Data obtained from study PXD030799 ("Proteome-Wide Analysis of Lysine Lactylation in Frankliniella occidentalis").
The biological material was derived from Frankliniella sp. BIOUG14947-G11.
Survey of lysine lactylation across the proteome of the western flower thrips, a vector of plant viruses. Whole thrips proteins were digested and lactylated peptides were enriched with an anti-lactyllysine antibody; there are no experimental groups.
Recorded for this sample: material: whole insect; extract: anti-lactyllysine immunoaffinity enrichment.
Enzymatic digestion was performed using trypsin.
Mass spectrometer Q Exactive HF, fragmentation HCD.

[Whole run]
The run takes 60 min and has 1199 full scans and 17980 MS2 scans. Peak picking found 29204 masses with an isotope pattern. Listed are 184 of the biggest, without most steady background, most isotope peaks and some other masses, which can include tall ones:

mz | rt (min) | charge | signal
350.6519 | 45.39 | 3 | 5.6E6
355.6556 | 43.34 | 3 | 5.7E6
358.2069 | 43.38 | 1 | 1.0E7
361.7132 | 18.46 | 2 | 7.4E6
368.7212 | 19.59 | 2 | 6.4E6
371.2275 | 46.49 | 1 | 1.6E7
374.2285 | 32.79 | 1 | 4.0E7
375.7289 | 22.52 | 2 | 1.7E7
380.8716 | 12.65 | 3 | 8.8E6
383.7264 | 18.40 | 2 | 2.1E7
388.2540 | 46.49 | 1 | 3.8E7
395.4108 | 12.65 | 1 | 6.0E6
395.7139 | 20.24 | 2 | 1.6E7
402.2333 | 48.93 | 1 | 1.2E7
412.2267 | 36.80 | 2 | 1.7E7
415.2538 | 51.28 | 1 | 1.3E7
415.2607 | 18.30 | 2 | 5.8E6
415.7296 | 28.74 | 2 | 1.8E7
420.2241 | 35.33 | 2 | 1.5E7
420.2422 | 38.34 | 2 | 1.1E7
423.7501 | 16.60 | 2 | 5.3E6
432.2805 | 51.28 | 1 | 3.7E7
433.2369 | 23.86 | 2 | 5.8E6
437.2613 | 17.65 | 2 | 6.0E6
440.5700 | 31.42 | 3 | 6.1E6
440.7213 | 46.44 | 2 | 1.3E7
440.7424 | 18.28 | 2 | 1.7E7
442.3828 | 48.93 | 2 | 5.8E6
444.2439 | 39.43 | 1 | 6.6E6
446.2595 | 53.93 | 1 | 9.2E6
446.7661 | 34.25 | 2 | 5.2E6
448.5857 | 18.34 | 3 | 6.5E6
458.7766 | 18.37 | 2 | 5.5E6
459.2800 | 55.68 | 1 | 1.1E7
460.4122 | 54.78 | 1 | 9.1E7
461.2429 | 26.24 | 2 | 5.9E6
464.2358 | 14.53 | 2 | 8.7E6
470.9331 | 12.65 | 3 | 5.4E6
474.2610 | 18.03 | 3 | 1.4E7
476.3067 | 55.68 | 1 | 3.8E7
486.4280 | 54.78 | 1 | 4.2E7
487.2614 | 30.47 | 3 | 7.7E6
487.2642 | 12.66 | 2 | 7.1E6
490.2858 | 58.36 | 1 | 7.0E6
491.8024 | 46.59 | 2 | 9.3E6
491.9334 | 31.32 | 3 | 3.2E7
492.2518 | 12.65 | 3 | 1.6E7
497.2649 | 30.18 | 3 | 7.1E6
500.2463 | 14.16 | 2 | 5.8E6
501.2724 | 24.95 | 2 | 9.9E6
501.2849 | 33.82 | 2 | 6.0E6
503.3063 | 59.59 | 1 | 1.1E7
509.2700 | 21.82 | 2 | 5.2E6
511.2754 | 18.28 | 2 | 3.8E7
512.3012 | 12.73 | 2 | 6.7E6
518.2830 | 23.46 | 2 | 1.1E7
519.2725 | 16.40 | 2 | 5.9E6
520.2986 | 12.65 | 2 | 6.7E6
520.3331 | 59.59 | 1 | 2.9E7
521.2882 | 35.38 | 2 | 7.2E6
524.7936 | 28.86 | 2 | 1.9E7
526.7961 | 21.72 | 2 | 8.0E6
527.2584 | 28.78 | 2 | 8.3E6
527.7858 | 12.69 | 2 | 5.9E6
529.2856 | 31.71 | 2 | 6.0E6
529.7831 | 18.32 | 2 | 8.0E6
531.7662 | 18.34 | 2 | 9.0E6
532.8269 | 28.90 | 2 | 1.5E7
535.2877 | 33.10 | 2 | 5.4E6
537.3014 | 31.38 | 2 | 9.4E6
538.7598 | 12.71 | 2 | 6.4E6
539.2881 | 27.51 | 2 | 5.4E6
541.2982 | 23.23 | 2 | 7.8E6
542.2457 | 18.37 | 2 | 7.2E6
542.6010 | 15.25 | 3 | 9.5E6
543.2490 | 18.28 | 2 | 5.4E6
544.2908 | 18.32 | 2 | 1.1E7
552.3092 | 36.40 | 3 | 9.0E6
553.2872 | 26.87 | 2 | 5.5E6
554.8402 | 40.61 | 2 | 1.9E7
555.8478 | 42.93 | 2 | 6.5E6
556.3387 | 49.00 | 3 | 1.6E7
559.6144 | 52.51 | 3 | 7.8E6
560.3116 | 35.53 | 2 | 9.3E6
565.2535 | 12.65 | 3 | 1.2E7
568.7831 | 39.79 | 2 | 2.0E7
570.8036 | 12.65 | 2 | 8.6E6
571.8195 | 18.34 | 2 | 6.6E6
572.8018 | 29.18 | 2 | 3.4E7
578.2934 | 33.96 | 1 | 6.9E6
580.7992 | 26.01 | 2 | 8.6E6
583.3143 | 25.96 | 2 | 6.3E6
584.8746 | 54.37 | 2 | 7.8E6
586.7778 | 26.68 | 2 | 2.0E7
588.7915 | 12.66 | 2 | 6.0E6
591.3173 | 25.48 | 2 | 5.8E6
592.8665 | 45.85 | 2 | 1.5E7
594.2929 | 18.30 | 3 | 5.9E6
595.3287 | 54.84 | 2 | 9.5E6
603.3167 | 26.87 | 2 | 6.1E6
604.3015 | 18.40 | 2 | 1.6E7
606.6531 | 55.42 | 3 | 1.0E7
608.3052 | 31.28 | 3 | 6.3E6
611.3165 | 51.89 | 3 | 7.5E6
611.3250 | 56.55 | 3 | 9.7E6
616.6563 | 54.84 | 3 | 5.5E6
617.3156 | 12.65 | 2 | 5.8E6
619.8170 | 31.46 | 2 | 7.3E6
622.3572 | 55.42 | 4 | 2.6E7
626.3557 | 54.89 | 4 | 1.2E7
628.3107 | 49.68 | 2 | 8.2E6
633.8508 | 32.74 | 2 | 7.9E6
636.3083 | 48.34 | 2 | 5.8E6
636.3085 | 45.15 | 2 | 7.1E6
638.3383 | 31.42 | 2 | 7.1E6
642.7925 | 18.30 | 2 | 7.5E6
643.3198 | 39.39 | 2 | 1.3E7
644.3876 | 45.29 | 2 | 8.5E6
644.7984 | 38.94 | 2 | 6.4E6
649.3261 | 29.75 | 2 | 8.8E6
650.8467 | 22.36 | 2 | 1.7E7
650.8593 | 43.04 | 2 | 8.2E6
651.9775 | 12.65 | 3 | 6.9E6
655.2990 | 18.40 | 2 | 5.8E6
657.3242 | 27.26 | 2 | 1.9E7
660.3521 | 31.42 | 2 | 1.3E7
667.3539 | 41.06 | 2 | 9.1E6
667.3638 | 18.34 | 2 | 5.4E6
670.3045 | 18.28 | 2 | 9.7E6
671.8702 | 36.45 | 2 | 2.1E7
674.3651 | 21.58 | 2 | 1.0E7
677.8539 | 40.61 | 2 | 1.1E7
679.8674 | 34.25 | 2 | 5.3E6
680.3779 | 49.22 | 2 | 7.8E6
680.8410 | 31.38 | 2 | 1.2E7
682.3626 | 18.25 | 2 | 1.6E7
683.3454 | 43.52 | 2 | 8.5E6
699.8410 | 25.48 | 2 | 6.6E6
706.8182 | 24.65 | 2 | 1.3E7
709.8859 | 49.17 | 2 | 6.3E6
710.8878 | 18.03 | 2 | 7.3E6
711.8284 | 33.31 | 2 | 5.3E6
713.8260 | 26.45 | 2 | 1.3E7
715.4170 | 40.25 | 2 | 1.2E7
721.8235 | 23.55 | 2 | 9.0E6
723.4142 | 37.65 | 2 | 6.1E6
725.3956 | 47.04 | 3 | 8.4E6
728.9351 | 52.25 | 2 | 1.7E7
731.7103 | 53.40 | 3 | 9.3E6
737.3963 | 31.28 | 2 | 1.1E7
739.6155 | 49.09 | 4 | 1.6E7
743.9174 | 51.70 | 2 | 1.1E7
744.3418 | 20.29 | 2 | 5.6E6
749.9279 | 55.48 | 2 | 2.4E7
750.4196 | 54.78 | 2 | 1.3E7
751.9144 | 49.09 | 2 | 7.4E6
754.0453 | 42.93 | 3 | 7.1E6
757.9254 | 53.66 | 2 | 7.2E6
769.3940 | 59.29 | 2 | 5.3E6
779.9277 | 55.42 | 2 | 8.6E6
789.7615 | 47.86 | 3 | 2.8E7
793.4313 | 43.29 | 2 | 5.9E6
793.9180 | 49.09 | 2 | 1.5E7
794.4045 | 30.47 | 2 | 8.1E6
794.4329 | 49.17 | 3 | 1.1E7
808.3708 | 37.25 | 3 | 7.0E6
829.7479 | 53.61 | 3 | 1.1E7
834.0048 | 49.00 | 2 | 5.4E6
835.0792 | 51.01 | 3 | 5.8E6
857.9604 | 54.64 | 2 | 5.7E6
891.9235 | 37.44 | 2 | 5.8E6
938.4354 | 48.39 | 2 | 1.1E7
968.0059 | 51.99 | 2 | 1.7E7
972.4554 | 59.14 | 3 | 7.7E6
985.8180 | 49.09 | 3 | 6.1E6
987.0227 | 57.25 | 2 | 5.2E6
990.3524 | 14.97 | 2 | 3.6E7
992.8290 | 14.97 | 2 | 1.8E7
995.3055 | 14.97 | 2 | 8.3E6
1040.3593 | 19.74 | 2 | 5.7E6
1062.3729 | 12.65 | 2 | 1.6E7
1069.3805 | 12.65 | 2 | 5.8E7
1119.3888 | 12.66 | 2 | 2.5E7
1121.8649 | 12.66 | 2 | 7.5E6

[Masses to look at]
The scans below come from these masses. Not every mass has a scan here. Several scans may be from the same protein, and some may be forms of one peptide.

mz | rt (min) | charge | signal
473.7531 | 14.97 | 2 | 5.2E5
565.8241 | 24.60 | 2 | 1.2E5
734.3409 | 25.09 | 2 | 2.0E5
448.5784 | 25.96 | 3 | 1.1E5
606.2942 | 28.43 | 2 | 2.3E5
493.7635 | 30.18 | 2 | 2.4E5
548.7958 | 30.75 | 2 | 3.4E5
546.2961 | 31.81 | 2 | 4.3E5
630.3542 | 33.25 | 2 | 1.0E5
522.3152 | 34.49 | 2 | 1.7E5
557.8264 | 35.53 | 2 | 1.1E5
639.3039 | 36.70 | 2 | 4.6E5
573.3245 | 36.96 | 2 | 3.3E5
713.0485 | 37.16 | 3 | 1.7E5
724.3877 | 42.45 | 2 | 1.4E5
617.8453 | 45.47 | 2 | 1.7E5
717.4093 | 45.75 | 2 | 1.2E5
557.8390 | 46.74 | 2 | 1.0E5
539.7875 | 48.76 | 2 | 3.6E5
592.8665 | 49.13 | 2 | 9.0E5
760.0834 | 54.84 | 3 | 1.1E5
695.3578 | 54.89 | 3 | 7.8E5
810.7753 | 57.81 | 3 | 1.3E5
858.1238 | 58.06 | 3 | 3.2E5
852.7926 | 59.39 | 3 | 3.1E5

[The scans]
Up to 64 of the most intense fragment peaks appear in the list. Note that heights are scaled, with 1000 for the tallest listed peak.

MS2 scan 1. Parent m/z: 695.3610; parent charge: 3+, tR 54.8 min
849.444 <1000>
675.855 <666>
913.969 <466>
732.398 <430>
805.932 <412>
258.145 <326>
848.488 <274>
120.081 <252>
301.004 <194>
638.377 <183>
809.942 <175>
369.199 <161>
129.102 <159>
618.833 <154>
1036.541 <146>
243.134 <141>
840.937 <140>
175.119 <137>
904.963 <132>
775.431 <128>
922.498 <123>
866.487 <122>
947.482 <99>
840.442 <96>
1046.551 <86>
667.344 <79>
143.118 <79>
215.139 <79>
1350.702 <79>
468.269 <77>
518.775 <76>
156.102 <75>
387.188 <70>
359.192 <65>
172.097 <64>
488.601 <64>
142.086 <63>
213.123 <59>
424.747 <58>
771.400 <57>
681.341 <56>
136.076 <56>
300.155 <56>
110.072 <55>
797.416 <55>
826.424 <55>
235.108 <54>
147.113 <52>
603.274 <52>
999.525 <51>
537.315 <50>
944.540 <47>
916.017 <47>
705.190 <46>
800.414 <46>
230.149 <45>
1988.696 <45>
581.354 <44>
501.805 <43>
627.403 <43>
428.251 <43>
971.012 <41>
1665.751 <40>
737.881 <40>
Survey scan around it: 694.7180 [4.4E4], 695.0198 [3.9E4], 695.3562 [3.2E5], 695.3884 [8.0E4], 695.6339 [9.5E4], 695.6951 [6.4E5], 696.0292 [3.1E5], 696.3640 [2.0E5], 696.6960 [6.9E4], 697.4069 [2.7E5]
Peak labels:
| m/z | ion |
|---|---|
| 175.119 | y1 |
| 369.199 | y3 |
| 468.269 | y4 |
| 581.354 | y5 |
| 638.377 | y6 |
| 775.431 | y7 |
| 922.498 | y8 |
| 1036.541 | y9 |
| 518.775 | y9++ |
| 618.833 | y10++ |
| 1350.702 | y11 |
| 675.855 | y11++ |
| 732.398 | y12++ |
| 805.932 | y13++ |
| 849.444 | y14++ |
| 913.969 | y15++ |
| 258.145 | b3 |
| 387.188 | b4 |
| 667.344 | y11-NH3++ |
| 797.416 | y13-NH3++ |
| 840.442 | y14-H2O++ |
| 840.937 | y14-NH3++ |
| 904.963 | y15-H2O++ |
| 603.274 | b6-H2O |
| 230.149 | a3 |
| 359.192 | a4 |
| 215.139 | LE-CO internal |
| 235.108 | SF internal |
| 243.134 | LE internal |
| 300.155 | GLE internal |
| 428.251 | INK(+72.02) internal |
| 110.072 | imm. H |
| 120.081 | imm. F |
First choice: SGLESFINK(+72.02)NFHGLVGHR, probability 0.90

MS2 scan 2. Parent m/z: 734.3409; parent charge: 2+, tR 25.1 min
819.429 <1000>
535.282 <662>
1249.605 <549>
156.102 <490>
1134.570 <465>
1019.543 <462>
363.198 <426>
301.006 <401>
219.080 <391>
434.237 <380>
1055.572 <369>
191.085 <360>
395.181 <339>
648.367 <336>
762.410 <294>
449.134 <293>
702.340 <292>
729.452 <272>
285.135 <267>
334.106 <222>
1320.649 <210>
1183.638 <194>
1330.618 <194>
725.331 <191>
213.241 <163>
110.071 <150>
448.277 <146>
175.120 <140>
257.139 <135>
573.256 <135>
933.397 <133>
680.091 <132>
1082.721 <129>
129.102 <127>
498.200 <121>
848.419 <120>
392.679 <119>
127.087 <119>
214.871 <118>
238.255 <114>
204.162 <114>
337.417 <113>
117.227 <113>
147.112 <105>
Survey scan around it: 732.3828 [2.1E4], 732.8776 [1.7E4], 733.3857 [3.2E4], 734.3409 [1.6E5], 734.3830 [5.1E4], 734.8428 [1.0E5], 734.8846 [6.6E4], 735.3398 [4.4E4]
Peak labels:
| m/z | ion |
|---|---|
| 175.120 | y1 |
| 363.198 | y3 |
| 434.237 | y4 |
| 535.282 | y5 |
| 648.367 | y6 |
| 762.410 | y7 |
| 819.429 | y8 |
| 1019.543 | y9 |
| 1134.570 | y10 |
| 1249.605 | y11 |
| 1320.649 | y12 |
| 219.080 | b2 |
| 334.106 | b3 |
| 449.134 | b4 |
| 933.397 | b8 |
| 191.085 | a2 |
| 702.340 | precursor-CH4SO++ |
| 725.331 | precursor-H2O++ |
First choice: M(+15.99)ADDK(+72.02)GNLTASTR, probability 0.90

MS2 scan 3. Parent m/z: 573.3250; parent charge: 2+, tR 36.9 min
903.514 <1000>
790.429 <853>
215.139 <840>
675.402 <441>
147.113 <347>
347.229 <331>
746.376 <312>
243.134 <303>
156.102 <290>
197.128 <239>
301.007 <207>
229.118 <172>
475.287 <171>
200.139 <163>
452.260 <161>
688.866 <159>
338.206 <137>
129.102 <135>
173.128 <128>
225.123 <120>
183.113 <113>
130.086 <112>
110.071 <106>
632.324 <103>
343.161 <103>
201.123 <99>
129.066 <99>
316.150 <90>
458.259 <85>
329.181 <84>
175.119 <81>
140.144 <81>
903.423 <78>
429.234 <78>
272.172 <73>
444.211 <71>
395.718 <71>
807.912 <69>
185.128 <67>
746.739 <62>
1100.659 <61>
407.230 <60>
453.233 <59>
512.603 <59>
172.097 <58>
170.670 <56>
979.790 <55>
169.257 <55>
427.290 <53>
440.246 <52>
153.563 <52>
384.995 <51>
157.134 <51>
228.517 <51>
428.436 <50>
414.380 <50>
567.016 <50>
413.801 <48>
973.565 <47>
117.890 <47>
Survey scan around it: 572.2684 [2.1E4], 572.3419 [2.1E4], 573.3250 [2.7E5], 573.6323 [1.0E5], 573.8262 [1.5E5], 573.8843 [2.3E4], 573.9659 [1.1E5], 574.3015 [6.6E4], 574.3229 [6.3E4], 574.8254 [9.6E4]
Peak labels:
| m/z | ion |
|---|---|
| 147.113 | y1 |
| 347.229 | y3 |
| 475.287 | y4 |
| 675.402 | y5 |
| 338.206 | y5++ |
| 790.429 | y6 |
| 395.718 | y6++ |
| 903.514 | y7 |
| 452.260 | y7++ |
| 243.134 | b2 |
| 129.102 | y1-H2O |
| 130.086 | y1-NH3 |
| 458.259 | y4-NH3 |
| 225.123 | b2-H2O |
| 453.233 | b4-H2O |
| 215.139 | a2 |
| 173.128 | SI-CO internal |
| 183.113 | SI-H2O internal |
| 201.123 | SI internal |
| 229.118 | LD internal |
| 316.150 | DK(+72.02) internal |
| 329.181 | K(+72.02)Q internal |
| 429.234 | LDK(+72.02) internal |
| 444.211 | DK(+72.02)Q internal |
First choice: EILDK(+72.02)QSIK, probability 0.90

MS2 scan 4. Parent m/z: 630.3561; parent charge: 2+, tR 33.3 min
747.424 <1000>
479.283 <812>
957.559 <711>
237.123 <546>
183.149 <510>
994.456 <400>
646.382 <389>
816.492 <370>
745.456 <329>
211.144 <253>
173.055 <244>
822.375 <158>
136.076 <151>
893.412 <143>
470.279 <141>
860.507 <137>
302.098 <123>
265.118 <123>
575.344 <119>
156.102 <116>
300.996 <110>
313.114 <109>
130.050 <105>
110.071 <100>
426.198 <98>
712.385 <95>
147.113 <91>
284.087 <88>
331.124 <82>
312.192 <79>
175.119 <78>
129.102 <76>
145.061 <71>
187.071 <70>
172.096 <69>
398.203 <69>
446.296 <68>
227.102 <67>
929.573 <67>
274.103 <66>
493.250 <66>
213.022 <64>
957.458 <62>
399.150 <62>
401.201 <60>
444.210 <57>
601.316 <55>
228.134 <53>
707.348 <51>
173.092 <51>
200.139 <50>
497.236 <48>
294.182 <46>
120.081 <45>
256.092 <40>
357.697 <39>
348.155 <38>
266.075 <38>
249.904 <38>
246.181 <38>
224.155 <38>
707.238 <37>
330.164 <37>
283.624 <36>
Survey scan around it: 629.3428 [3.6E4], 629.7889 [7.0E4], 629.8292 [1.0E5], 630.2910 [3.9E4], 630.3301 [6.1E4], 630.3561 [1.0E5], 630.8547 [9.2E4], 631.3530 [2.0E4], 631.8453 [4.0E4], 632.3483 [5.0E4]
Peak labels:
| m/z | ion |
|---|---|
| 175.119 | y1 |
| 575.344 | y4 |
| 646.382 | y5 |
| 745.456 | y6 |
| 816.492 | y7 |
| 929.573 | y8 |
| 331.124 | b3 |
| 444.210 | b4 |
| 313.114 | b3-H2O |
| 426.198 | b4-H2O |
| 497.236 | b5-H2O |
First choice: ESNLAVAK(+72.02)TVR, probability 0.90

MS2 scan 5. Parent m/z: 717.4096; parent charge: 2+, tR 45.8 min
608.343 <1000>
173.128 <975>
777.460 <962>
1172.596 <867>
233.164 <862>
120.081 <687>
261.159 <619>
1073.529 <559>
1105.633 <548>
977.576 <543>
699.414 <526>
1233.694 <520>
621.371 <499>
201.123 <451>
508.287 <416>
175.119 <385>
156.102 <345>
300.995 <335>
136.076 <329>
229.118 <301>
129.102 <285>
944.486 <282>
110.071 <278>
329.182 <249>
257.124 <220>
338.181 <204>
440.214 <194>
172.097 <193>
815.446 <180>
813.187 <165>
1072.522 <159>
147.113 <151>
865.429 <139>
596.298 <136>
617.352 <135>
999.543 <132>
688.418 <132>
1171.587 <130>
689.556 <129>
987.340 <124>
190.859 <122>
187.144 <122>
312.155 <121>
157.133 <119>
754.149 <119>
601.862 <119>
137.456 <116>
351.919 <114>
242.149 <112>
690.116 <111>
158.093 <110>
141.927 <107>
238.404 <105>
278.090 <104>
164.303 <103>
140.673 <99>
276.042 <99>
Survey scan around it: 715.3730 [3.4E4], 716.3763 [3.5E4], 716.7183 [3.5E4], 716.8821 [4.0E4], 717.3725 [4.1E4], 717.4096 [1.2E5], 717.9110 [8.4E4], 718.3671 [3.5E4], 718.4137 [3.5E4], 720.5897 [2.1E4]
Peak labels:
| m/z | ion |
|---|---|
| 175.119 | y1 |
| 338.181 | y2 |
| 508.287 | y4 |
| 621.371 | y5 |
| 777.460 | y7 |
| 977.576 | y8 |
| 1105.633 | y9 |
| 1233.694 | y10 |
| 617.352 | y10++ |
| 201.123 | b2 |
| 329.182 | b3 |
| 158.093 | y1-NH3 |
| 312.155 | b3-NH3 |
| 440.214 | b4-NH3 |
| 173.128 | a2 |
| 136.076 | imm. Y |
First choice: TVQQK(+72.02)GVLGLYR, probability 0.90

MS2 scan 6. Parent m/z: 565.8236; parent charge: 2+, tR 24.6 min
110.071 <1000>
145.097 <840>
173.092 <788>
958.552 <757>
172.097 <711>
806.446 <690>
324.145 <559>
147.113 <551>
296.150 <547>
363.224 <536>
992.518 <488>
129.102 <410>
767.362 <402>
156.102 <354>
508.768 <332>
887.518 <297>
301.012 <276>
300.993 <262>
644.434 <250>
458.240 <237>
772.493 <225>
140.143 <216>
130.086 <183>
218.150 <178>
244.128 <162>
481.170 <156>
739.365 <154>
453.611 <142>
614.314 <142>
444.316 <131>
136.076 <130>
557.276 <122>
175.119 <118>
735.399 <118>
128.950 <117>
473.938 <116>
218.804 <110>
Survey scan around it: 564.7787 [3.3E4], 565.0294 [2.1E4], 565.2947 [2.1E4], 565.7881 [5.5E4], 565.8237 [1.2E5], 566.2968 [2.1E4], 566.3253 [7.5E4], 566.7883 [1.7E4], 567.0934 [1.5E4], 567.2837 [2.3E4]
Peak labels:
| m/z | ion |
|---|---|
| 147.113 | y1 |
| 444.316 | y4 |
| 644.434 | y5 |
| 772.493 | y6 |
| 887.518 | y7 |
| 958.552 | y8 |
| 173.092 | b2 |
| 244.128 | b3 |
| 129.102 | y1-H2O |
| 130.086 | y1-NH3 |
| 145.097 | a2 |
First choice: TAADQK(+72.02)VVVK, probability 0.90

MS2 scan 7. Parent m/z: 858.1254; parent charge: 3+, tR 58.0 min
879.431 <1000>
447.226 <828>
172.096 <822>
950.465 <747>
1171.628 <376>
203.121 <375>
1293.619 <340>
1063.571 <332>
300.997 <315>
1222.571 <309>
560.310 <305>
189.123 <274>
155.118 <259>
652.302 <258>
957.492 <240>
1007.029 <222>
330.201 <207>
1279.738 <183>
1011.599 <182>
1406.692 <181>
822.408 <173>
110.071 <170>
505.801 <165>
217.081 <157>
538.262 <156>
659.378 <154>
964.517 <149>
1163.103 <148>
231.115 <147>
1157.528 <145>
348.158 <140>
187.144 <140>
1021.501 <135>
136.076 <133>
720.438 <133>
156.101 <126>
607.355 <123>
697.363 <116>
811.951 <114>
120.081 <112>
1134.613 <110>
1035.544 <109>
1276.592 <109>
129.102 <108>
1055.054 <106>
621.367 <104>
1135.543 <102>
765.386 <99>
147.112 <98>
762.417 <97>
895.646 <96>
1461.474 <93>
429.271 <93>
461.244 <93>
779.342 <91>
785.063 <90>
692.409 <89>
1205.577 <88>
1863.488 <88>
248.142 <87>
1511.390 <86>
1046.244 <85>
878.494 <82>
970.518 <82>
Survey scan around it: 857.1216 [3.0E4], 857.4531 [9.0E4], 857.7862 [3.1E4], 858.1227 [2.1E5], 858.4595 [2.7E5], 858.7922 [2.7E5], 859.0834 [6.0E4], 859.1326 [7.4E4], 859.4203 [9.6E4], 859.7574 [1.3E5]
Peak labels:
| m/z | ion |
|---|---|
| 147.112 | y1 |
| 538.262 | y4 |
| 652.302 | y5 |
| 765.386 | y6 |
| 822.408 | y7 |
| 879.431 | y8 |
| 950.465 | y9 |
| 1021.501 | y10 |
| 1135.543 | y11 |
| 1222.571 | y12 |
| 1293.619 | y13 |
| 1406.692 | y14 |
| 957.492 | y19++ |
| 1007.029 | y20++ |
| 1063.571 | y21++ |
| 447.226 | b3 |
| 560.310 | b4 |
| 659.378 | b5 |
| 1279.738 | b11 |
| 811.951 | b15++ |
| 129.102 | y1-H2O |
| 1276.592 | y13-NH3 |
| 1055.054 | y21-NH3++ |
| 348.158 | M(+15.99)K(+72.02) internal |
| 461.244 | M(+15.99)K(+72.02)L internal |
| 110.071 | imm. H |
| 136.076 | imm. Y |
First choice: VM(+15.99)K(+72.02)LVGVTHLLASNAAGGLNNNYK, probability 0.90

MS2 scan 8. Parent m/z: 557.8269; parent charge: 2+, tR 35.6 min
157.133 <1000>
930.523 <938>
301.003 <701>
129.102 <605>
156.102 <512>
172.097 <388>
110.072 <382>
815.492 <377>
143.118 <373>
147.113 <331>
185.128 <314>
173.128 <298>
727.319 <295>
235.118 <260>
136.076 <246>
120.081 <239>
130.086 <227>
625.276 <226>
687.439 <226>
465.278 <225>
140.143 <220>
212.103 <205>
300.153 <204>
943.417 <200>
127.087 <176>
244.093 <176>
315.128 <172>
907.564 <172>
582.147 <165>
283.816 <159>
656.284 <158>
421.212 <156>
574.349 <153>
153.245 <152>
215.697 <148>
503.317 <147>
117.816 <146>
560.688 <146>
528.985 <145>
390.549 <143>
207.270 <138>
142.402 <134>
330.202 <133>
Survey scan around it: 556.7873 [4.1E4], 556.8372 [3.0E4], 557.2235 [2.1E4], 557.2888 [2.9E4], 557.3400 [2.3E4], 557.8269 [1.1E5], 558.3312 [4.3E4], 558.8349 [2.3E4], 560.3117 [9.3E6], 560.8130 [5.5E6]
Peak labels:
| m/z | ion |
|---|---|
| 147.113 | y1 |
| 574.349 | y4 |
| 687.439 | y5 |
| 815.492 | y7 |
| 930.523 | y8 |
| 185.128 | b2 |
| 300.153 | b3 |
| 129.102 | y1-H2O |
| 130.086 | y1-NH3 |
| 157.133 | a2 |
| 244.093 | DGA internal |
First choice: ALDGALK(+72.02)QVK, probability 0.90

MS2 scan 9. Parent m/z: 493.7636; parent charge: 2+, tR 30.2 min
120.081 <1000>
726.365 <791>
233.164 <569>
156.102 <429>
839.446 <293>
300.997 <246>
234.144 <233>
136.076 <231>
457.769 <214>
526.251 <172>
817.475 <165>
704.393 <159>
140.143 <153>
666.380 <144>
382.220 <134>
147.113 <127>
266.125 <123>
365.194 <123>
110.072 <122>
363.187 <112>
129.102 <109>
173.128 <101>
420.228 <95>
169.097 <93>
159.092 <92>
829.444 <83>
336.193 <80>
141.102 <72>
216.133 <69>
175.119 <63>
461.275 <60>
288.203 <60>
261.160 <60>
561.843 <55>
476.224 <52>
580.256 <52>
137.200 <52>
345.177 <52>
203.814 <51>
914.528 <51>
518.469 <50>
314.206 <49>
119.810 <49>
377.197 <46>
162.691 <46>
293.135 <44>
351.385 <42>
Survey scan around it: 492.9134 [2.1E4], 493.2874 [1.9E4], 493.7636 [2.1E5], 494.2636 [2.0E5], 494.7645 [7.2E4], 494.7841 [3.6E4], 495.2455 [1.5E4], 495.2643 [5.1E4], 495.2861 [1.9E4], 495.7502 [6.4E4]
Peak labels:
| m/z | ion |
|---|---|
| 147.113 | y1 |
| 234.144 | y2 |
| 363.187 | y3 |
| 526.251 | y4 |
| 726.365 | y5 |
| 839.446 | y6 |
| 420.228 | y6++ |
| 261.160 | b2 |
| 461.275 | b3 |
| 377.197 | b5++ |
| 129.102 | y1-H2O |
| 216.133 | y2-H2O |
| 345.177 | y3-H2O |
| 233.164 | a2 |
| 314.206 | LK(+72.02) internal |
| 580.256 | K(+72.02)YES internal |
| 120.081 | imm. F |
| 136.076 | imm. Y |
First choice: FLK(+72.02)YESK, probability 0.90

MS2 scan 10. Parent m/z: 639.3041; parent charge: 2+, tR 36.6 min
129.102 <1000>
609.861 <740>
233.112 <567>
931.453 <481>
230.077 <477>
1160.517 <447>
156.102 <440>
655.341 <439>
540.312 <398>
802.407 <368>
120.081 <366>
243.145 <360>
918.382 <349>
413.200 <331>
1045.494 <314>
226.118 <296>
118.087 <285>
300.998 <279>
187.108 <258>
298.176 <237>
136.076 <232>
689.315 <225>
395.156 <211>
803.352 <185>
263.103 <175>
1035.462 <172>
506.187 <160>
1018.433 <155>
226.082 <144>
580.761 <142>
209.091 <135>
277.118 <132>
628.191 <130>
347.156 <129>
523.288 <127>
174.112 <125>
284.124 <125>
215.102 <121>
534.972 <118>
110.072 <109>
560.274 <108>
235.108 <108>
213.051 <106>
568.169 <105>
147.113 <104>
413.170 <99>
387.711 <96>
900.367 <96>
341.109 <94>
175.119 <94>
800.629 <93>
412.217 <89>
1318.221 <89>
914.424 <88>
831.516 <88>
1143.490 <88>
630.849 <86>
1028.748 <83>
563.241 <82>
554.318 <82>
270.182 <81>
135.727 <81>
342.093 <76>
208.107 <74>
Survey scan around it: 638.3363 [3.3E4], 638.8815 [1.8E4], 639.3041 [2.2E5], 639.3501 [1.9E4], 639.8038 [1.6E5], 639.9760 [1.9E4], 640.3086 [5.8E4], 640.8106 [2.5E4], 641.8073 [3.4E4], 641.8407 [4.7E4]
Peak labels:
| m/z | ion |
|---|---|
| 118.087 | y1 |
| 233.112 | y2 |
| 347.156 | y3 |
| 1035.462 | y8 |
| 243.145 | b2 |
| 540.312 | b4 |
| 655.341 | b5 |
| 802.407 | b6 |
| 931.453 | b7 |
| 1045.494 | b8 |
| 1160.517 | b9 |
| 580.761 | b9++ |
| 215.102 | y2-H2O |
| 1018.433 | y8-NH3 |
| 226.118 | b2-NH3 |
| 523.288 | b4-NH3 |
| 914.424 | b7-NH3 |
| 1143.490 | b9-NH3 |
| 412.217 | NPK(+72.02) internal |
| 413.200 | PK(+72.02)D internal |
| 506.187 | DFEN internal |
| 560.274 | PK(+72.02)DF internal |
| 689.315 | PK(+72.02)DFE internal |
| 803.352 | PK(+72.02)DFEN internal |
| 120.081 | imm. F |
First choice: KNPK(+72.02)DFENDV, probability 0.85 or something unlisted, probability 0.15

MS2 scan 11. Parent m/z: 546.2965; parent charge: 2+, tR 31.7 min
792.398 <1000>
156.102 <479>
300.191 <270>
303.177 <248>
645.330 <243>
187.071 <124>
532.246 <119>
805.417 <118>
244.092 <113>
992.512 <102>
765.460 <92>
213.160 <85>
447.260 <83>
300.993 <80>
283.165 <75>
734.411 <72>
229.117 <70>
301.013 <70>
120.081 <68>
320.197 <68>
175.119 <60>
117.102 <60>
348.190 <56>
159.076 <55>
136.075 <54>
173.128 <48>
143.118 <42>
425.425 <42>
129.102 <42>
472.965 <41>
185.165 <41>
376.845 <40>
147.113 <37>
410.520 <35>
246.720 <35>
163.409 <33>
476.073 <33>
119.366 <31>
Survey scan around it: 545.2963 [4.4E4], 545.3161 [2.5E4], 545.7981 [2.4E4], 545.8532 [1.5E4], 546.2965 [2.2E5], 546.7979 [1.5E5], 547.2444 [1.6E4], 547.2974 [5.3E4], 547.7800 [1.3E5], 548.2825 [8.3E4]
Peak labels:
| m/z | ion |
|---|---|
| 175.119 | y1 |
| 303.177 | y2 |
| 532.246 | y4 |
| 645.330 | y5 |
| 792.398 | y6 |
| 992.512 | y7 |
| 300.191 | b2 |
| 447.260 | b3 |
| 283.165 | b2-NH3 |
| 244.092 | DQ internal |
| 320.197 | K(+72.02)F-CO internal |
| 348.190 | K(+72.02)F internal |
| 120.081 | imm. F |
First choice: VK(+72.02)FINDQR, probability 0.90

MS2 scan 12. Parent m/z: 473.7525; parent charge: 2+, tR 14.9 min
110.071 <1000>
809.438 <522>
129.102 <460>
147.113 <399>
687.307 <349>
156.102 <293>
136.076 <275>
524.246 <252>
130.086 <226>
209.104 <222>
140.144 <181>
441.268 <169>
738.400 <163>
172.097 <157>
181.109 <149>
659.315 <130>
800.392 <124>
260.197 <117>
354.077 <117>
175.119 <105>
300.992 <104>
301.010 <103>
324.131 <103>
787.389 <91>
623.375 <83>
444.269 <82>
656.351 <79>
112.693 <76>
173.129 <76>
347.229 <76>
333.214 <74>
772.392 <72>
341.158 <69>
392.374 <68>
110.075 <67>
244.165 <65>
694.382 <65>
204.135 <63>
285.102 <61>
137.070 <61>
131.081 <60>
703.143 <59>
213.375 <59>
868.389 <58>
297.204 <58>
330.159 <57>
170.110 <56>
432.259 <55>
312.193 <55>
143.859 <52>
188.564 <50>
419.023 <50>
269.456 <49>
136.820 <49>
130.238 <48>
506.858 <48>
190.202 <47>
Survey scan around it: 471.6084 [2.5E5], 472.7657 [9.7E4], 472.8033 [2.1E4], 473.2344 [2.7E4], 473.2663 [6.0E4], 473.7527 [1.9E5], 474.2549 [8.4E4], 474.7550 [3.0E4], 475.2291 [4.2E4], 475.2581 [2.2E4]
Peak labels:
| m/z | ion |
|---|---|
| 147.113 | y1 |
| 260.197 | y2 |
| 623.375 | y4 |
| 312.193 | y4++ |
| 738.400 | y5 |
| 809.438 | y6 |
| 209.104 | b2 |
| 324.131 | b3 |
| 524.246 | b4 |
| 687.307 | b5 |
| 800.392 | b6 |
| 129.102 | y1-H2O |
| 130.086 | y1-NH3 |
| 181.109 | a2 |
| 659.315 | a5 |
| 772.392 | a6 |
| 110.071 | imm. H |
| 136.076 | imm. Y |
First choice: HADK(+72.02)YLK, probability 0.90

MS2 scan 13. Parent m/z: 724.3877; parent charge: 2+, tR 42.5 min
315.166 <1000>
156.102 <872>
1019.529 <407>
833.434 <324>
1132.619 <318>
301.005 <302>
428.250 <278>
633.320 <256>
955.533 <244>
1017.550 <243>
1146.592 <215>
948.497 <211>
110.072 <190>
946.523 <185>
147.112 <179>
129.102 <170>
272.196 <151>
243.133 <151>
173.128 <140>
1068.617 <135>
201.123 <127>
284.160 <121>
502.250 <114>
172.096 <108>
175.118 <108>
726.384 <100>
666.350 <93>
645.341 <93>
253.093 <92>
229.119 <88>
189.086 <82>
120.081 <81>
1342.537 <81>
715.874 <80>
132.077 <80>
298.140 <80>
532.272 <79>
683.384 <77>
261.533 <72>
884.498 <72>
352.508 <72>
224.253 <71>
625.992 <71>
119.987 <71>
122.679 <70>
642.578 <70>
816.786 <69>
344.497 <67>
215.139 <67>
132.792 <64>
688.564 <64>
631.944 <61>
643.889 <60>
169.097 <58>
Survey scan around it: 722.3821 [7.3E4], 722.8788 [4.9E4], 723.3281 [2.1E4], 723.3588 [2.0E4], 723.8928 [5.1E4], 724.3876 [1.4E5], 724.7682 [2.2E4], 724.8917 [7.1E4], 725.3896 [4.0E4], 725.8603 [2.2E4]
Peak labels:
| m/z | ion |
|---|---|
| 147.112 | y1 |
| 532.272 | y5 |
| 633.320 | y6 |
| 833.434 | y7 |
| 946.523 | y8 |
| 1017.550 | y9 |
| 1146.592 | y10 |
| 189.086 | b2 |
| 502.250 | b5 |
| 129.102 | y1-H2O |
| 284.160 | b3-H2O |
| 715.874 | precursor-NH3++ |
First choice: TSLEAIK(+72.02)TAADQK, probability 0.90

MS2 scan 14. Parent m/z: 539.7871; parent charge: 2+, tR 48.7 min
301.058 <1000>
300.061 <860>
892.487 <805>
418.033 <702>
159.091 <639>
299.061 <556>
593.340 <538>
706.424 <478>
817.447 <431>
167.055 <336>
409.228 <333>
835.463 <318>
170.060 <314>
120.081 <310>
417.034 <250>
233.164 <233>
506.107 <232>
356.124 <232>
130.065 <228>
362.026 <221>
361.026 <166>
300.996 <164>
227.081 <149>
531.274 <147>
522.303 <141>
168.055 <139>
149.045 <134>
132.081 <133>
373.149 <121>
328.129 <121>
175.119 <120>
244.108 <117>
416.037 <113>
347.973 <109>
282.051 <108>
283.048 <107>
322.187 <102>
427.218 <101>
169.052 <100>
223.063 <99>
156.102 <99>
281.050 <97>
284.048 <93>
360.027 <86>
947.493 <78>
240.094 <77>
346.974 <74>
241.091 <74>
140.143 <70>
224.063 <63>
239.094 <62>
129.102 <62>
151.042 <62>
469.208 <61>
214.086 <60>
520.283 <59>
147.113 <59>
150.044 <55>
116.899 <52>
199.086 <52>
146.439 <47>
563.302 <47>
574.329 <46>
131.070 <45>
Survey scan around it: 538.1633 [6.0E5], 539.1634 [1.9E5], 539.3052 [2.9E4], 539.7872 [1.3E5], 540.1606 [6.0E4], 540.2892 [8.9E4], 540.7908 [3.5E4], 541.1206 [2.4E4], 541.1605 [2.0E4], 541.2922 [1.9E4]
Peak labels:
| m/z | ion |
|---|---|
| 175.119 | y1 |
| 322.187 | y2 |
| 522.303 | y3 |
| 593.340 | y4 |
| 706.424 | y5 |
| 835.463 | y6 |
| 892.487 | y7 |
| 244.108 | b2 |
| 373.149 | b3 |
| 409.228 | y6-H2O++ |
| 531.274 | precursor-NH3++ |
| 120.081 | imm. F |
| 159.091 | imm. W |
First choice: WGELAK(+72.02)FR, probability 0.90

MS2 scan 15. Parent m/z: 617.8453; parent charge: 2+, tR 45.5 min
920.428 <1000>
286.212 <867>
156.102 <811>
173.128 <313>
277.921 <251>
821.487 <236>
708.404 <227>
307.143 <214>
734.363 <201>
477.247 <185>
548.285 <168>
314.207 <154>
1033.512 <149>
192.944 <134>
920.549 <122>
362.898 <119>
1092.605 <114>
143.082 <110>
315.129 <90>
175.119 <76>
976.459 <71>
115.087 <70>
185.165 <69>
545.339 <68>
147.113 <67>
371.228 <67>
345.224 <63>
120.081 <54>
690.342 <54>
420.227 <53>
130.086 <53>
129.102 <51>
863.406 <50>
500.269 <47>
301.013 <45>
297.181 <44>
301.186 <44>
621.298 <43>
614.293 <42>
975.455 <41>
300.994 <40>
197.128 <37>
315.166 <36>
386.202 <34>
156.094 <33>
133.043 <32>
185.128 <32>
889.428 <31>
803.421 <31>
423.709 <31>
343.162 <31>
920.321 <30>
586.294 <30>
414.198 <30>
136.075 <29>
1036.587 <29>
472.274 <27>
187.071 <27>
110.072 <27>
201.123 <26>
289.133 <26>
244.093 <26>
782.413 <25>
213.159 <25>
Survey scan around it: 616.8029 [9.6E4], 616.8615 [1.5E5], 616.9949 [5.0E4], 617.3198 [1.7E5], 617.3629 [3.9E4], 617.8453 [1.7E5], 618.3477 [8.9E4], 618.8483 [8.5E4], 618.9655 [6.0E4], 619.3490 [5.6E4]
Peak labels:
| m/z | ion |
|---|---|
| 175.119 | y1 |
| 345.224 | y3 |
| 545.339 | y4 |
| 708.404 | y5 |
| 821.487 | y6 |
| 920.549 | y7 |
| 1092.605 | y9 |
| 143.082 | b2 |
| 315.129 | b4 |
| 414.198 | b5 |
| 690.342 | b7 |
| 115.087 | a2 |
| 386.202 | a5 |
| 136.075 | imm. Y |
First choice: AAGDVLYK(+72.02)GLR, probability 0.90

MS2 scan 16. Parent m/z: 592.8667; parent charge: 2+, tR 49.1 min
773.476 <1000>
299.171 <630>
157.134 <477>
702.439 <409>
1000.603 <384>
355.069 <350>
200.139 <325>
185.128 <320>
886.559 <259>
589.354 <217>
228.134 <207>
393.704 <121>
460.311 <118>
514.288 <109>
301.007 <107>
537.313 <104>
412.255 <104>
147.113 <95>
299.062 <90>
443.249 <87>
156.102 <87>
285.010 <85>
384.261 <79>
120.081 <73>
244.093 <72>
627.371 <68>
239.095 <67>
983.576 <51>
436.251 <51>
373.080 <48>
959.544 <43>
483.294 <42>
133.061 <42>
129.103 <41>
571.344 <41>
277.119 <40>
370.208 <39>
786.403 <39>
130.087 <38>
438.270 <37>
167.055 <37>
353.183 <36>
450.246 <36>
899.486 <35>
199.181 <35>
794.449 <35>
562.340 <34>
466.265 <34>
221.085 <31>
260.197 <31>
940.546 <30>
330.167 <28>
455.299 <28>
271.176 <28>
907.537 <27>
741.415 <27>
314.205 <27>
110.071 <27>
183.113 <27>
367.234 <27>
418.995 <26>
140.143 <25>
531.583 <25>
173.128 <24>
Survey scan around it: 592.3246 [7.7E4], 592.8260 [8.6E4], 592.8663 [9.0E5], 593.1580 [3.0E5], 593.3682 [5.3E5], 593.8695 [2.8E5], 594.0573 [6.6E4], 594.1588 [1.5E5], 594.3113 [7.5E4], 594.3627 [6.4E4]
Peak labels:
| m/z | ion |
|---|---|
| 147.113 | y1 |
| 260.197 | y2 |
| 460.311 | y3 |
| 589.354 | y4 |
| 702.439 | y5 |
| 773.476 | y6 |
| 886.559 | y7 |
| 1000.603 | y8 |
| 185.128 | b2 |
| 299.171 | b3 |
| 412.255 | b4 |
| 483.294 | b5 |
| 129.103 | y1-H2O |
| 130.087 | y1-NH3 |
| 571.344 | y4-H2O |
| 983.576 | y8-NH3 |
| 466.265 | b5-NH3 |
| 157.134 | a2 |
| 271.176 | a3 |
| 384.261 | a4 |
| 455.299 | a5 |
| 200.139 | LN-CO internal |
| 228.134 | LN internal |
| 314.205 | K(+72.02)I internal |
| 330.167 | EK(+72.02) internal |
| 443.249 | IEK(+72.02) internal |
| 514.288 | AIEK(+72.02) internal |
First choice: ALNIAIEK(+72.02)IK, probability 0.90

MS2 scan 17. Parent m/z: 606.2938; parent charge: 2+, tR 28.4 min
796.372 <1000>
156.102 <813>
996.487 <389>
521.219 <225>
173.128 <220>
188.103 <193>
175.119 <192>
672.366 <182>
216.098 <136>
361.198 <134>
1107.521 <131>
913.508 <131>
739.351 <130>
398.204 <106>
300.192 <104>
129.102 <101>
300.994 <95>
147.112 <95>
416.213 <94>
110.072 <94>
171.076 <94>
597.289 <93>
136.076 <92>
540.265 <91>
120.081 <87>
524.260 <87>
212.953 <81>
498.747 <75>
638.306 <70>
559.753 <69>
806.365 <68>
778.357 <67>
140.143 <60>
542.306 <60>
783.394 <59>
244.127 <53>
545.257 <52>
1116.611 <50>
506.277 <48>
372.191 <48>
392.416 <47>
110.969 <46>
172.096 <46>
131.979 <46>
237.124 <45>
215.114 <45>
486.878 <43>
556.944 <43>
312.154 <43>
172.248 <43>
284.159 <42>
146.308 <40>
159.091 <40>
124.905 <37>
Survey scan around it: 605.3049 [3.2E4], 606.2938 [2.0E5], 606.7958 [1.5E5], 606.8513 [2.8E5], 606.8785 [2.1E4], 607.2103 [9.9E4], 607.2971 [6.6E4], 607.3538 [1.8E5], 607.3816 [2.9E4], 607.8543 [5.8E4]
Peak labels:
| m/z | ion |
|---|---|
| 175.119 | y1 |
| 361.198 | y2 |
| 524.260 | y3 |
| 638.306 | y4 |
| 739.351 | y5 |
| 796.372 | y6 |
| 996.487 | y7 |
| 498.747 | y7++ |
| 216.098 | b2 |
| 416.213 | b3 |
| 237.124 | b4++ |
| 778.357 | y6-H2O |
| 540.265 | y8-H2O++ |
| 398.204 | b3-H2O |
| 188.103 | a2 |
| 597.289 | precursor-H2O++ |
| 136.076 | imm. Y |
| 159.091 | imm. W |
First choice: NTK(+72.02)GTNYWR, probability 0.90

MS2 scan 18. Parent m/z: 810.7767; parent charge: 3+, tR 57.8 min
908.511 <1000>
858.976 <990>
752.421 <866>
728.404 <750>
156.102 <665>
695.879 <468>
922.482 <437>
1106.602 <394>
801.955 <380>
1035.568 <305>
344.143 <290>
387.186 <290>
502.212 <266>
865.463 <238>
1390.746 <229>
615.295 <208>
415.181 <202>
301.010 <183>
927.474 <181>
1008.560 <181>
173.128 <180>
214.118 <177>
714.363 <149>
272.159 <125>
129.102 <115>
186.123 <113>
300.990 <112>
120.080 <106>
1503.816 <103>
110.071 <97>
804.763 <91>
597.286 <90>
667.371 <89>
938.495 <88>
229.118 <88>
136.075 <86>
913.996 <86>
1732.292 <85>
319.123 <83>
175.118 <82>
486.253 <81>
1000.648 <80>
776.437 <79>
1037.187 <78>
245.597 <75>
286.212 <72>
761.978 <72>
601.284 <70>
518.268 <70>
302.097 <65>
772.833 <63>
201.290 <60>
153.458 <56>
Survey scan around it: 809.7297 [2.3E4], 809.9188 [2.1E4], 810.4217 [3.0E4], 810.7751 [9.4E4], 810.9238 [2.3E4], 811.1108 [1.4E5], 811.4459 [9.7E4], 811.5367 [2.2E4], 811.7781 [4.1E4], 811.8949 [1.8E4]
Peak labels:
| m/z | ion |
|---|---|
| 175.118 | y1 |
| 518.268 | y6 |
| 728.404 | y8 |
| 865.463 | y9 |
| 922.482 | y10 |
| 1035.568 | y11 |
| 1106.602 | y12 |
| 667.371 | y15++ |
| 1390.746 | y16 |
| 695.879 | y16++ |
| 752.421 | y17++ |
| 801.955 | y18++ |
| 858.976 | y19++ |
| 908.511 | y20++ |
| 1008.560 | y21++ |
| 229.118 | b2 |
| 344.143 | b3 |
| 415.181 | b4 |
| 615.295 | b5 |
| 714.363 | b6 |
| 927.474 | b8 |
| 597.286 | b5-H2O |
| 387.186 | a4 |
| 804.763 | precursor-H2O+++ |
| 186.123 | VN-CO internal |
| 214.118 | VN internal |
| 272.159 | AK(+72.02) internal |
| 302.097 | DDA internal |
| 486.253 | DAK(+72.02)V internal |
| 502.212 | DDAK(+72.02) internal |
| 110.071 | imm. H |
First choice: LDDAK(+72.02)VNVLGGAVALGHPIGASGAR, probability 0.90

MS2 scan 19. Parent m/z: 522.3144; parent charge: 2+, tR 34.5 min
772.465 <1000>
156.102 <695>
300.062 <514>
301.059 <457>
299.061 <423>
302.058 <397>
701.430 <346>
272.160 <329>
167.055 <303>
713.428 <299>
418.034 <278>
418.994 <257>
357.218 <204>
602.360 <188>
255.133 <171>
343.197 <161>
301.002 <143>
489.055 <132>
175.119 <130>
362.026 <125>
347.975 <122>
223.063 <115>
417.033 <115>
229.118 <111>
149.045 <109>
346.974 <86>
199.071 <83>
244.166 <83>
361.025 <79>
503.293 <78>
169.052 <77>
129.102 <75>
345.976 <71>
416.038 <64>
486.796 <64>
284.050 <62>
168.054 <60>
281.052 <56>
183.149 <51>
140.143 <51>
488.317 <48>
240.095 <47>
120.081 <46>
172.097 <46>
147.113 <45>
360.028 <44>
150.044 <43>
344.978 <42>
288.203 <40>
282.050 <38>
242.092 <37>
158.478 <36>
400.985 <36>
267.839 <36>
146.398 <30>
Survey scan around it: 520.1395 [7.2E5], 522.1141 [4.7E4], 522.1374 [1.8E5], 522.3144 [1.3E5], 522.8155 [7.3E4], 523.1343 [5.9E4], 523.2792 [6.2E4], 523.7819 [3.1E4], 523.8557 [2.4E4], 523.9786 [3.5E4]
Peak labels:
| m/z | ion |
|---|---|
| 175.119 | y1 |
| 288.203 | y2 |
| 488.317 | y4 |
| 602.360 | y5 |
| 701.430 | y6 |
| 772.465 | y7 |
| 486.796 | y8++ |
| 272.160 | b2 |
| 343.197 | b3 |
| 255.133 | b2-NH3 |
| 244.166 | a2 |
First choice: AK(+72.02)AVNSILR, probability 0.90

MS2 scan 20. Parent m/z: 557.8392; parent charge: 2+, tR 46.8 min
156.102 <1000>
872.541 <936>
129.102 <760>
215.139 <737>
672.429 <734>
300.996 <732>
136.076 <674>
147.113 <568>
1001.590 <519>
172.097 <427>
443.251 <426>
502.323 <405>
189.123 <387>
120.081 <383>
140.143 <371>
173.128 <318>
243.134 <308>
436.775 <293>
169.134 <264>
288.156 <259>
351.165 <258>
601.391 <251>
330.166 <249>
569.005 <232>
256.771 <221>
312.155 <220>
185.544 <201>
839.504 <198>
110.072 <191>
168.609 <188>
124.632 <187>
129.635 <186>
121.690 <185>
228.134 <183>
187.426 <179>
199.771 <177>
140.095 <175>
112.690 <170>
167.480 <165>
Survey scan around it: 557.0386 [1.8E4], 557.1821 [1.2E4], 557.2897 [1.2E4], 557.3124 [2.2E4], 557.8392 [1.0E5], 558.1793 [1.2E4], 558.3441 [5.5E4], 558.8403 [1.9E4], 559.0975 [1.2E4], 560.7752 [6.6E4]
Peak labels:
| m/z | ion |
|---|---|
| 147.113 | y1 |
| 502.323 | y4 |
| 601.391 | y5 |
| 672.429 | y6 |
| 872.541 | y7 |
| 436.775 | y7++ |
| 1001.590 | y8 |
| 243.134 | b2 |
| 443.251 | b3 |
| 129.102 | y1-H2O |
| 215.139 | a2 |
First choice: LEK(+72.02)AVELLK, probability 0.90

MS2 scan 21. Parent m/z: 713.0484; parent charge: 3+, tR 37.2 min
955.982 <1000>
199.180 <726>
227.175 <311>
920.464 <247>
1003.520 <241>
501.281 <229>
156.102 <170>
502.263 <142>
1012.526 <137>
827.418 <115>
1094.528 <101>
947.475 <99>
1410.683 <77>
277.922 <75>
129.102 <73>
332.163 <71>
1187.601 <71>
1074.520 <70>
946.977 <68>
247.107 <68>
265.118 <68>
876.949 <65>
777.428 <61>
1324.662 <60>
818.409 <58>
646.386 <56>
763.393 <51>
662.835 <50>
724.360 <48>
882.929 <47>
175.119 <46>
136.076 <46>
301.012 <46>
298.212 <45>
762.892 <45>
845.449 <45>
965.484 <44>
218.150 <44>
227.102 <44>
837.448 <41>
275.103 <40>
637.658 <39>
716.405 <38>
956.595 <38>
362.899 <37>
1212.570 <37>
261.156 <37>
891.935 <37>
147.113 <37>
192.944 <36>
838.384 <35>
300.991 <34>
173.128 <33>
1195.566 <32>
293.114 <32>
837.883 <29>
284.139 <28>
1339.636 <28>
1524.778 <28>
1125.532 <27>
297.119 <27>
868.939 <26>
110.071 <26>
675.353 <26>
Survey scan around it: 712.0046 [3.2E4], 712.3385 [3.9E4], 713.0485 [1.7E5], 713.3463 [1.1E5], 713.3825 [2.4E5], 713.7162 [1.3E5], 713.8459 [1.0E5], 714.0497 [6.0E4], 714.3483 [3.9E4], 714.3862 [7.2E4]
Peak labels:
| m/z | ion |
|---|---|
| 147.113 | y1 |
| 218.150 | y2 |
| 501.281 | y4 |
| 716.405 | y6 |
| 845.449 | y7 |
| 1074.520 | y9 |
| 1187.601 | y10 |
| 1324.662 | y11 |
| 662.835 | y11++ |
| 1524.778 | y12 |
| 762.892 | y12++ |
| 827.418 | y13++ |
| 876.949 | y14++ |
| 920.464 | y15++ |
| 955.982 | y16++ |
| 637.658 | y16+++ |
| 1012.526 | y17++ |
| 675.353 | y17+++ |
| 227.175 | b2 |
| 298.212 | b3 |
| 129.102 | y1-H2O |
| 818.409 | y13-H2O++ |
| 946.977 | y16-H2O++ |
| 947.475 | y16-NH3++ |
| 1003.520 | y17-H2O++ |
| 199.180 | a2 |
| 284.139 | PW internal |
| 110.071 | imm. H |
| 763.393 | y12++ 13C |
First choice: IIASVEK(+72.02)HLNDESKPWAK, probability 0.90

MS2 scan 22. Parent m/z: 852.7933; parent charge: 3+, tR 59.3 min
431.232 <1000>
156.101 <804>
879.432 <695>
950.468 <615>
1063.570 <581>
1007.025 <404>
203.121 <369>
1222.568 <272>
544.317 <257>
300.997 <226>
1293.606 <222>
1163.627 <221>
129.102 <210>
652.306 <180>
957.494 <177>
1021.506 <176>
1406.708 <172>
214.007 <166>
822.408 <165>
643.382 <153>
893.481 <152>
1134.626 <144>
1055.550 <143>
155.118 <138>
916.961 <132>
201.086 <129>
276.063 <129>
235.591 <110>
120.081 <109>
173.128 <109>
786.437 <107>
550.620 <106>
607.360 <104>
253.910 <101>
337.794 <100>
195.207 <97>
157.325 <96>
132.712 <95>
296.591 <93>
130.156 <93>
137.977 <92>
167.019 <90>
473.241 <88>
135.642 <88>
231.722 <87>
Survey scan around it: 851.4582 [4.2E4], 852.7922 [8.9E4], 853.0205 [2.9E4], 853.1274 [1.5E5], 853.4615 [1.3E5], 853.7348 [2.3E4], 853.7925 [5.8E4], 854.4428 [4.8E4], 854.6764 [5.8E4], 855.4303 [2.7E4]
Against scan 7, this peptide measures about 16.00 Da lighter. Shared peaks include that scan's y8, y9, y10, y13, y14, y19++, y20++ and y21++. Moved by the same mass: scan 7's b3 to 431.232, b4 to 544.317, b5 to 643.382.
Peak labels:
| m/z | ion |
|---|---|
| 652.306 | y5 |
| 822.408 | y7 |
| 879.432 | y8 |
| 950.468 | y9 |
| 1021.506 | y10 |
| 1293.606 | y13 |
| 1406.708 | y14 |
| 957.494 | y19++ |
| 1007.025 | y20++ |
| 1063.570 | y21++ |
| 1163.627 | y22++ |
| 431.232 | b3 |
| 544.317 | b4 |
| 643.382 | b5 |
| 129.102 | y1-H2O |
| 203.121 | a2 |
First choice: VMK(+72.02)LVGVTHLLASNAAGGLNNNYK, probability 0.90

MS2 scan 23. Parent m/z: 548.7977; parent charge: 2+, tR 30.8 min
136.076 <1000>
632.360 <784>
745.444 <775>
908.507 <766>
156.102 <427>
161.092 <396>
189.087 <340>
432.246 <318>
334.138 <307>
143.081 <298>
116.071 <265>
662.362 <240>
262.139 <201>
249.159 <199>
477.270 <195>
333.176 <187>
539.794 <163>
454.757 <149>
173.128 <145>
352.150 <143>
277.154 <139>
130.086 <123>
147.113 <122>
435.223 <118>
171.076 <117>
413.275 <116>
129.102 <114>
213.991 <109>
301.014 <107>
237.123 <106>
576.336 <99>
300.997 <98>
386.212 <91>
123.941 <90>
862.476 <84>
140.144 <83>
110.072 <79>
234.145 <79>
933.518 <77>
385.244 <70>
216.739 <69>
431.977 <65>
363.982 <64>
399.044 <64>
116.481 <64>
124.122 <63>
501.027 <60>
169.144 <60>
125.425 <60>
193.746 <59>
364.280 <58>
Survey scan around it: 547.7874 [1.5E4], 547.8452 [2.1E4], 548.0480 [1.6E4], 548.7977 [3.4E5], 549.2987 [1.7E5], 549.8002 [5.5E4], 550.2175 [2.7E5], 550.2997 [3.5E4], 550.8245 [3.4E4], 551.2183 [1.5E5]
Peak labels:
| m/z | ion |
|---|---|
| 147.113 | y1 |
| 262.139 | y2 |
| 333.176 | y3 |
| 432.246 | y4 |
| 632.360 | y5 |
| 745.444 | y6 |
| 908.507 | y7 |
| 454.757 | y7++ |
| 189.087 | b2 |
| 352.150 | b3 |
| 129.102 | y1-H2O |
| 130.086 | y1-NH3 |
| 171.076 | b2-H2O |
| 334.138 | b3-H2O |
| 161.092 | a2 |
| 539.794 | precursor-H2O++ |
| 249.159 | YL-CO internal |
| 277.154 | YL internal |
| 413.275 | LK(+72.02)V internal |
| 477.270 | YLK(+72.02) internal |
| 576.336 | YLK(+72.02)V internal |
| 136.076 | imm. Y |
First choice: STYLK(+72.02)VADK, probability 0.90

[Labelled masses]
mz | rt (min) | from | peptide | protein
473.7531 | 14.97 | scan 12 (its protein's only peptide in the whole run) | HADK(+72.02)YLK | Paramyosin, short form (A0A9C6X384) (rests on one peptide)
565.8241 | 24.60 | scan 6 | TAADQK(+72.02)VVVK | Alanine--tRNA ligase (A0A9C6U919)
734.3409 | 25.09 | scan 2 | M(+15.99)ADDK(+72.02)GNLTASTR | Citrate transport protein (A0A9C6TZT0)
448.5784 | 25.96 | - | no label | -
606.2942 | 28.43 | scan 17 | NTK(+72.02)GTNYWR | Protein disulfide-isomerase (A0A6J1SW56)
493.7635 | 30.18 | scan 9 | FLK(+72.02)YESK | Receptor expression-enhancing protein (A0A6J1S1V0)
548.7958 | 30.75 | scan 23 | STYLK(+72.02)VADK | Protein disulfide-isomerase (A0A6J1SW56)
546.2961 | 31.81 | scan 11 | VK(+72.02)FINDQR | Citrate transport protein (A0A9C6TZT0)
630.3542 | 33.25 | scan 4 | ESNLAVAK(+72.02)TVR | Alanine--tRNA ligase (A0A9C6U919)
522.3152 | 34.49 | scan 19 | AK(+72.02)AVNSILR | Eukaryotic translation initiation factor 2 subunit 1 (A0A6J1SWG5)
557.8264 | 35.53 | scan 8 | ALDGALK(+72.02)QVK | Alanine--tRNA ligase (A0A9C6U919)
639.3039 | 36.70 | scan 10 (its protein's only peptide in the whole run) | KNPK(+72.02)DFENDV | Cytochrome b-c1 complex subunit 8 (A0A6J1S7P2) (rests on one peptide)
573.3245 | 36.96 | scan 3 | EILDK(+72.02)QSIK | Protein disulfide-isomerase (A0A6J1SW56)
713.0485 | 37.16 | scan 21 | IIASVEK(+72.02)HLNDESKPWAK | Receptor expression-enhancing protein (A0A6J1S1V0)
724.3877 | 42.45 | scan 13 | TSLEAIK(+72.02)TAADQK | Alanine--tRNA ligase (A0A9C6U919)
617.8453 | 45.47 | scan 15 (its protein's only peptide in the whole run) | AAGDVLYK(+72.02)GLR | (S)-3-amino-2-methylpropionate transaminase (A0A6J1S4Z3) (rests on one peptide)
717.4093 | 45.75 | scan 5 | TVQQK(+72.02)GVLGLYR | Citrate transport protein (A0A9C6TZT0)
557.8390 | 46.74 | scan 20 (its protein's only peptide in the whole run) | LEK(+72.02)AVELLK | Programmed cell death 6-interacting protein (A0A6J1TBC1) (rests on one peptide)
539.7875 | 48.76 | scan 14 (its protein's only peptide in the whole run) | WGELAK(+72.02)FR | Cytochrome b-c1 complex subunit 8 (A0A6J1S7P2) (rests on one peptide)
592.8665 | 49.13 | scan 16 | ALNIAIEK(+72.02)IK | Eukaryotic translation initiation factor 2 subunit 1 (A0A6J1SWG5)
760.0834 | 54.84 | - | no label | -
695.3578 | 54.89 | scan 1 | SGLESFINK(+72.02)NFHGLVGHR | Protein disulfide-isomerase (A0A6J1SW56)
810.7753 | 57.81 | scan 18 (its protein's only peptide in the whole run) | LDDAK(+72.02)VNVLGGAVALGHPIGASGAR | Acetyl-CoA acetyltransferase, cytosolic (A0A9C6TVN5) (rests on one peptide)
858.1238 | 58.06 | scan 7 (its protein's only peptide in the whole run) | VM(+15.99)K(+72.02)LVGVTHLLASNAAGGLNNNYK | Purine nucleoside phosphorylase (A0A9C6U2A8) (rests on one peptide)
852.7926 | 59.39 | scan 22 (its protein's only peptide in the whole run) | VMK(+72.02)LVGVTHLLASNAAGGLNNNYK | Purine nucleoside phosphorylase (A0A9C6U2A8) (rests on one peptide)

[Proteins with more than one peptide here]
- Scans 1, 3, 17 and 23: 4 peptides of Protein disulfide-isomerase (LOC113211070, A0A6J1SW56, Frankliniella occidentalis). These scans cover residues 166-174, 188-196, 226-243 and 267-275 of its 491 residues.
- Scans 2, 5 and 11: 3 peptides of Citrate transport protein (LOC113210934, A0A9C6TZT0, Frankliniella occidentalis). These scans cover residues 91-102, 129-141 and 165-172 of its 326 residues.
- Scans 4, 6, 8 and 13: 4 peptides of Alanine--tRNA ligase (LOC113214285, A0A9C6U919, Frankliniella occidentalis). These scans cover residues 673-683, 782-798 and 875-884 of its 1327 residues.
- Scans 9 and 21: 2 peptides of Receptor expression-enhancing protein (LOC113202657, A0A6J1S1V0, Frankliniella occidentalis). These scans cover residues 5-22 and 146-152 of its 180 residues.
- Scans 10 and 14: 2 peptides of Cytochrome b-c1 complex subunit 8 (LOC113205591, A0A6J1S7P2, Frankliniella occidentalis). These scans cover residues 12-19 and 80-89 of its 89 residues.
- Scans 16 and 19: 2 peptides of Eukaryotic translation initiation factor 2 subunit 1 (LOC113211138, A0A6J1SWG5, Frankliniella occidentalis). These scans cover residues 104-112 and 246-255 of its 333 residues.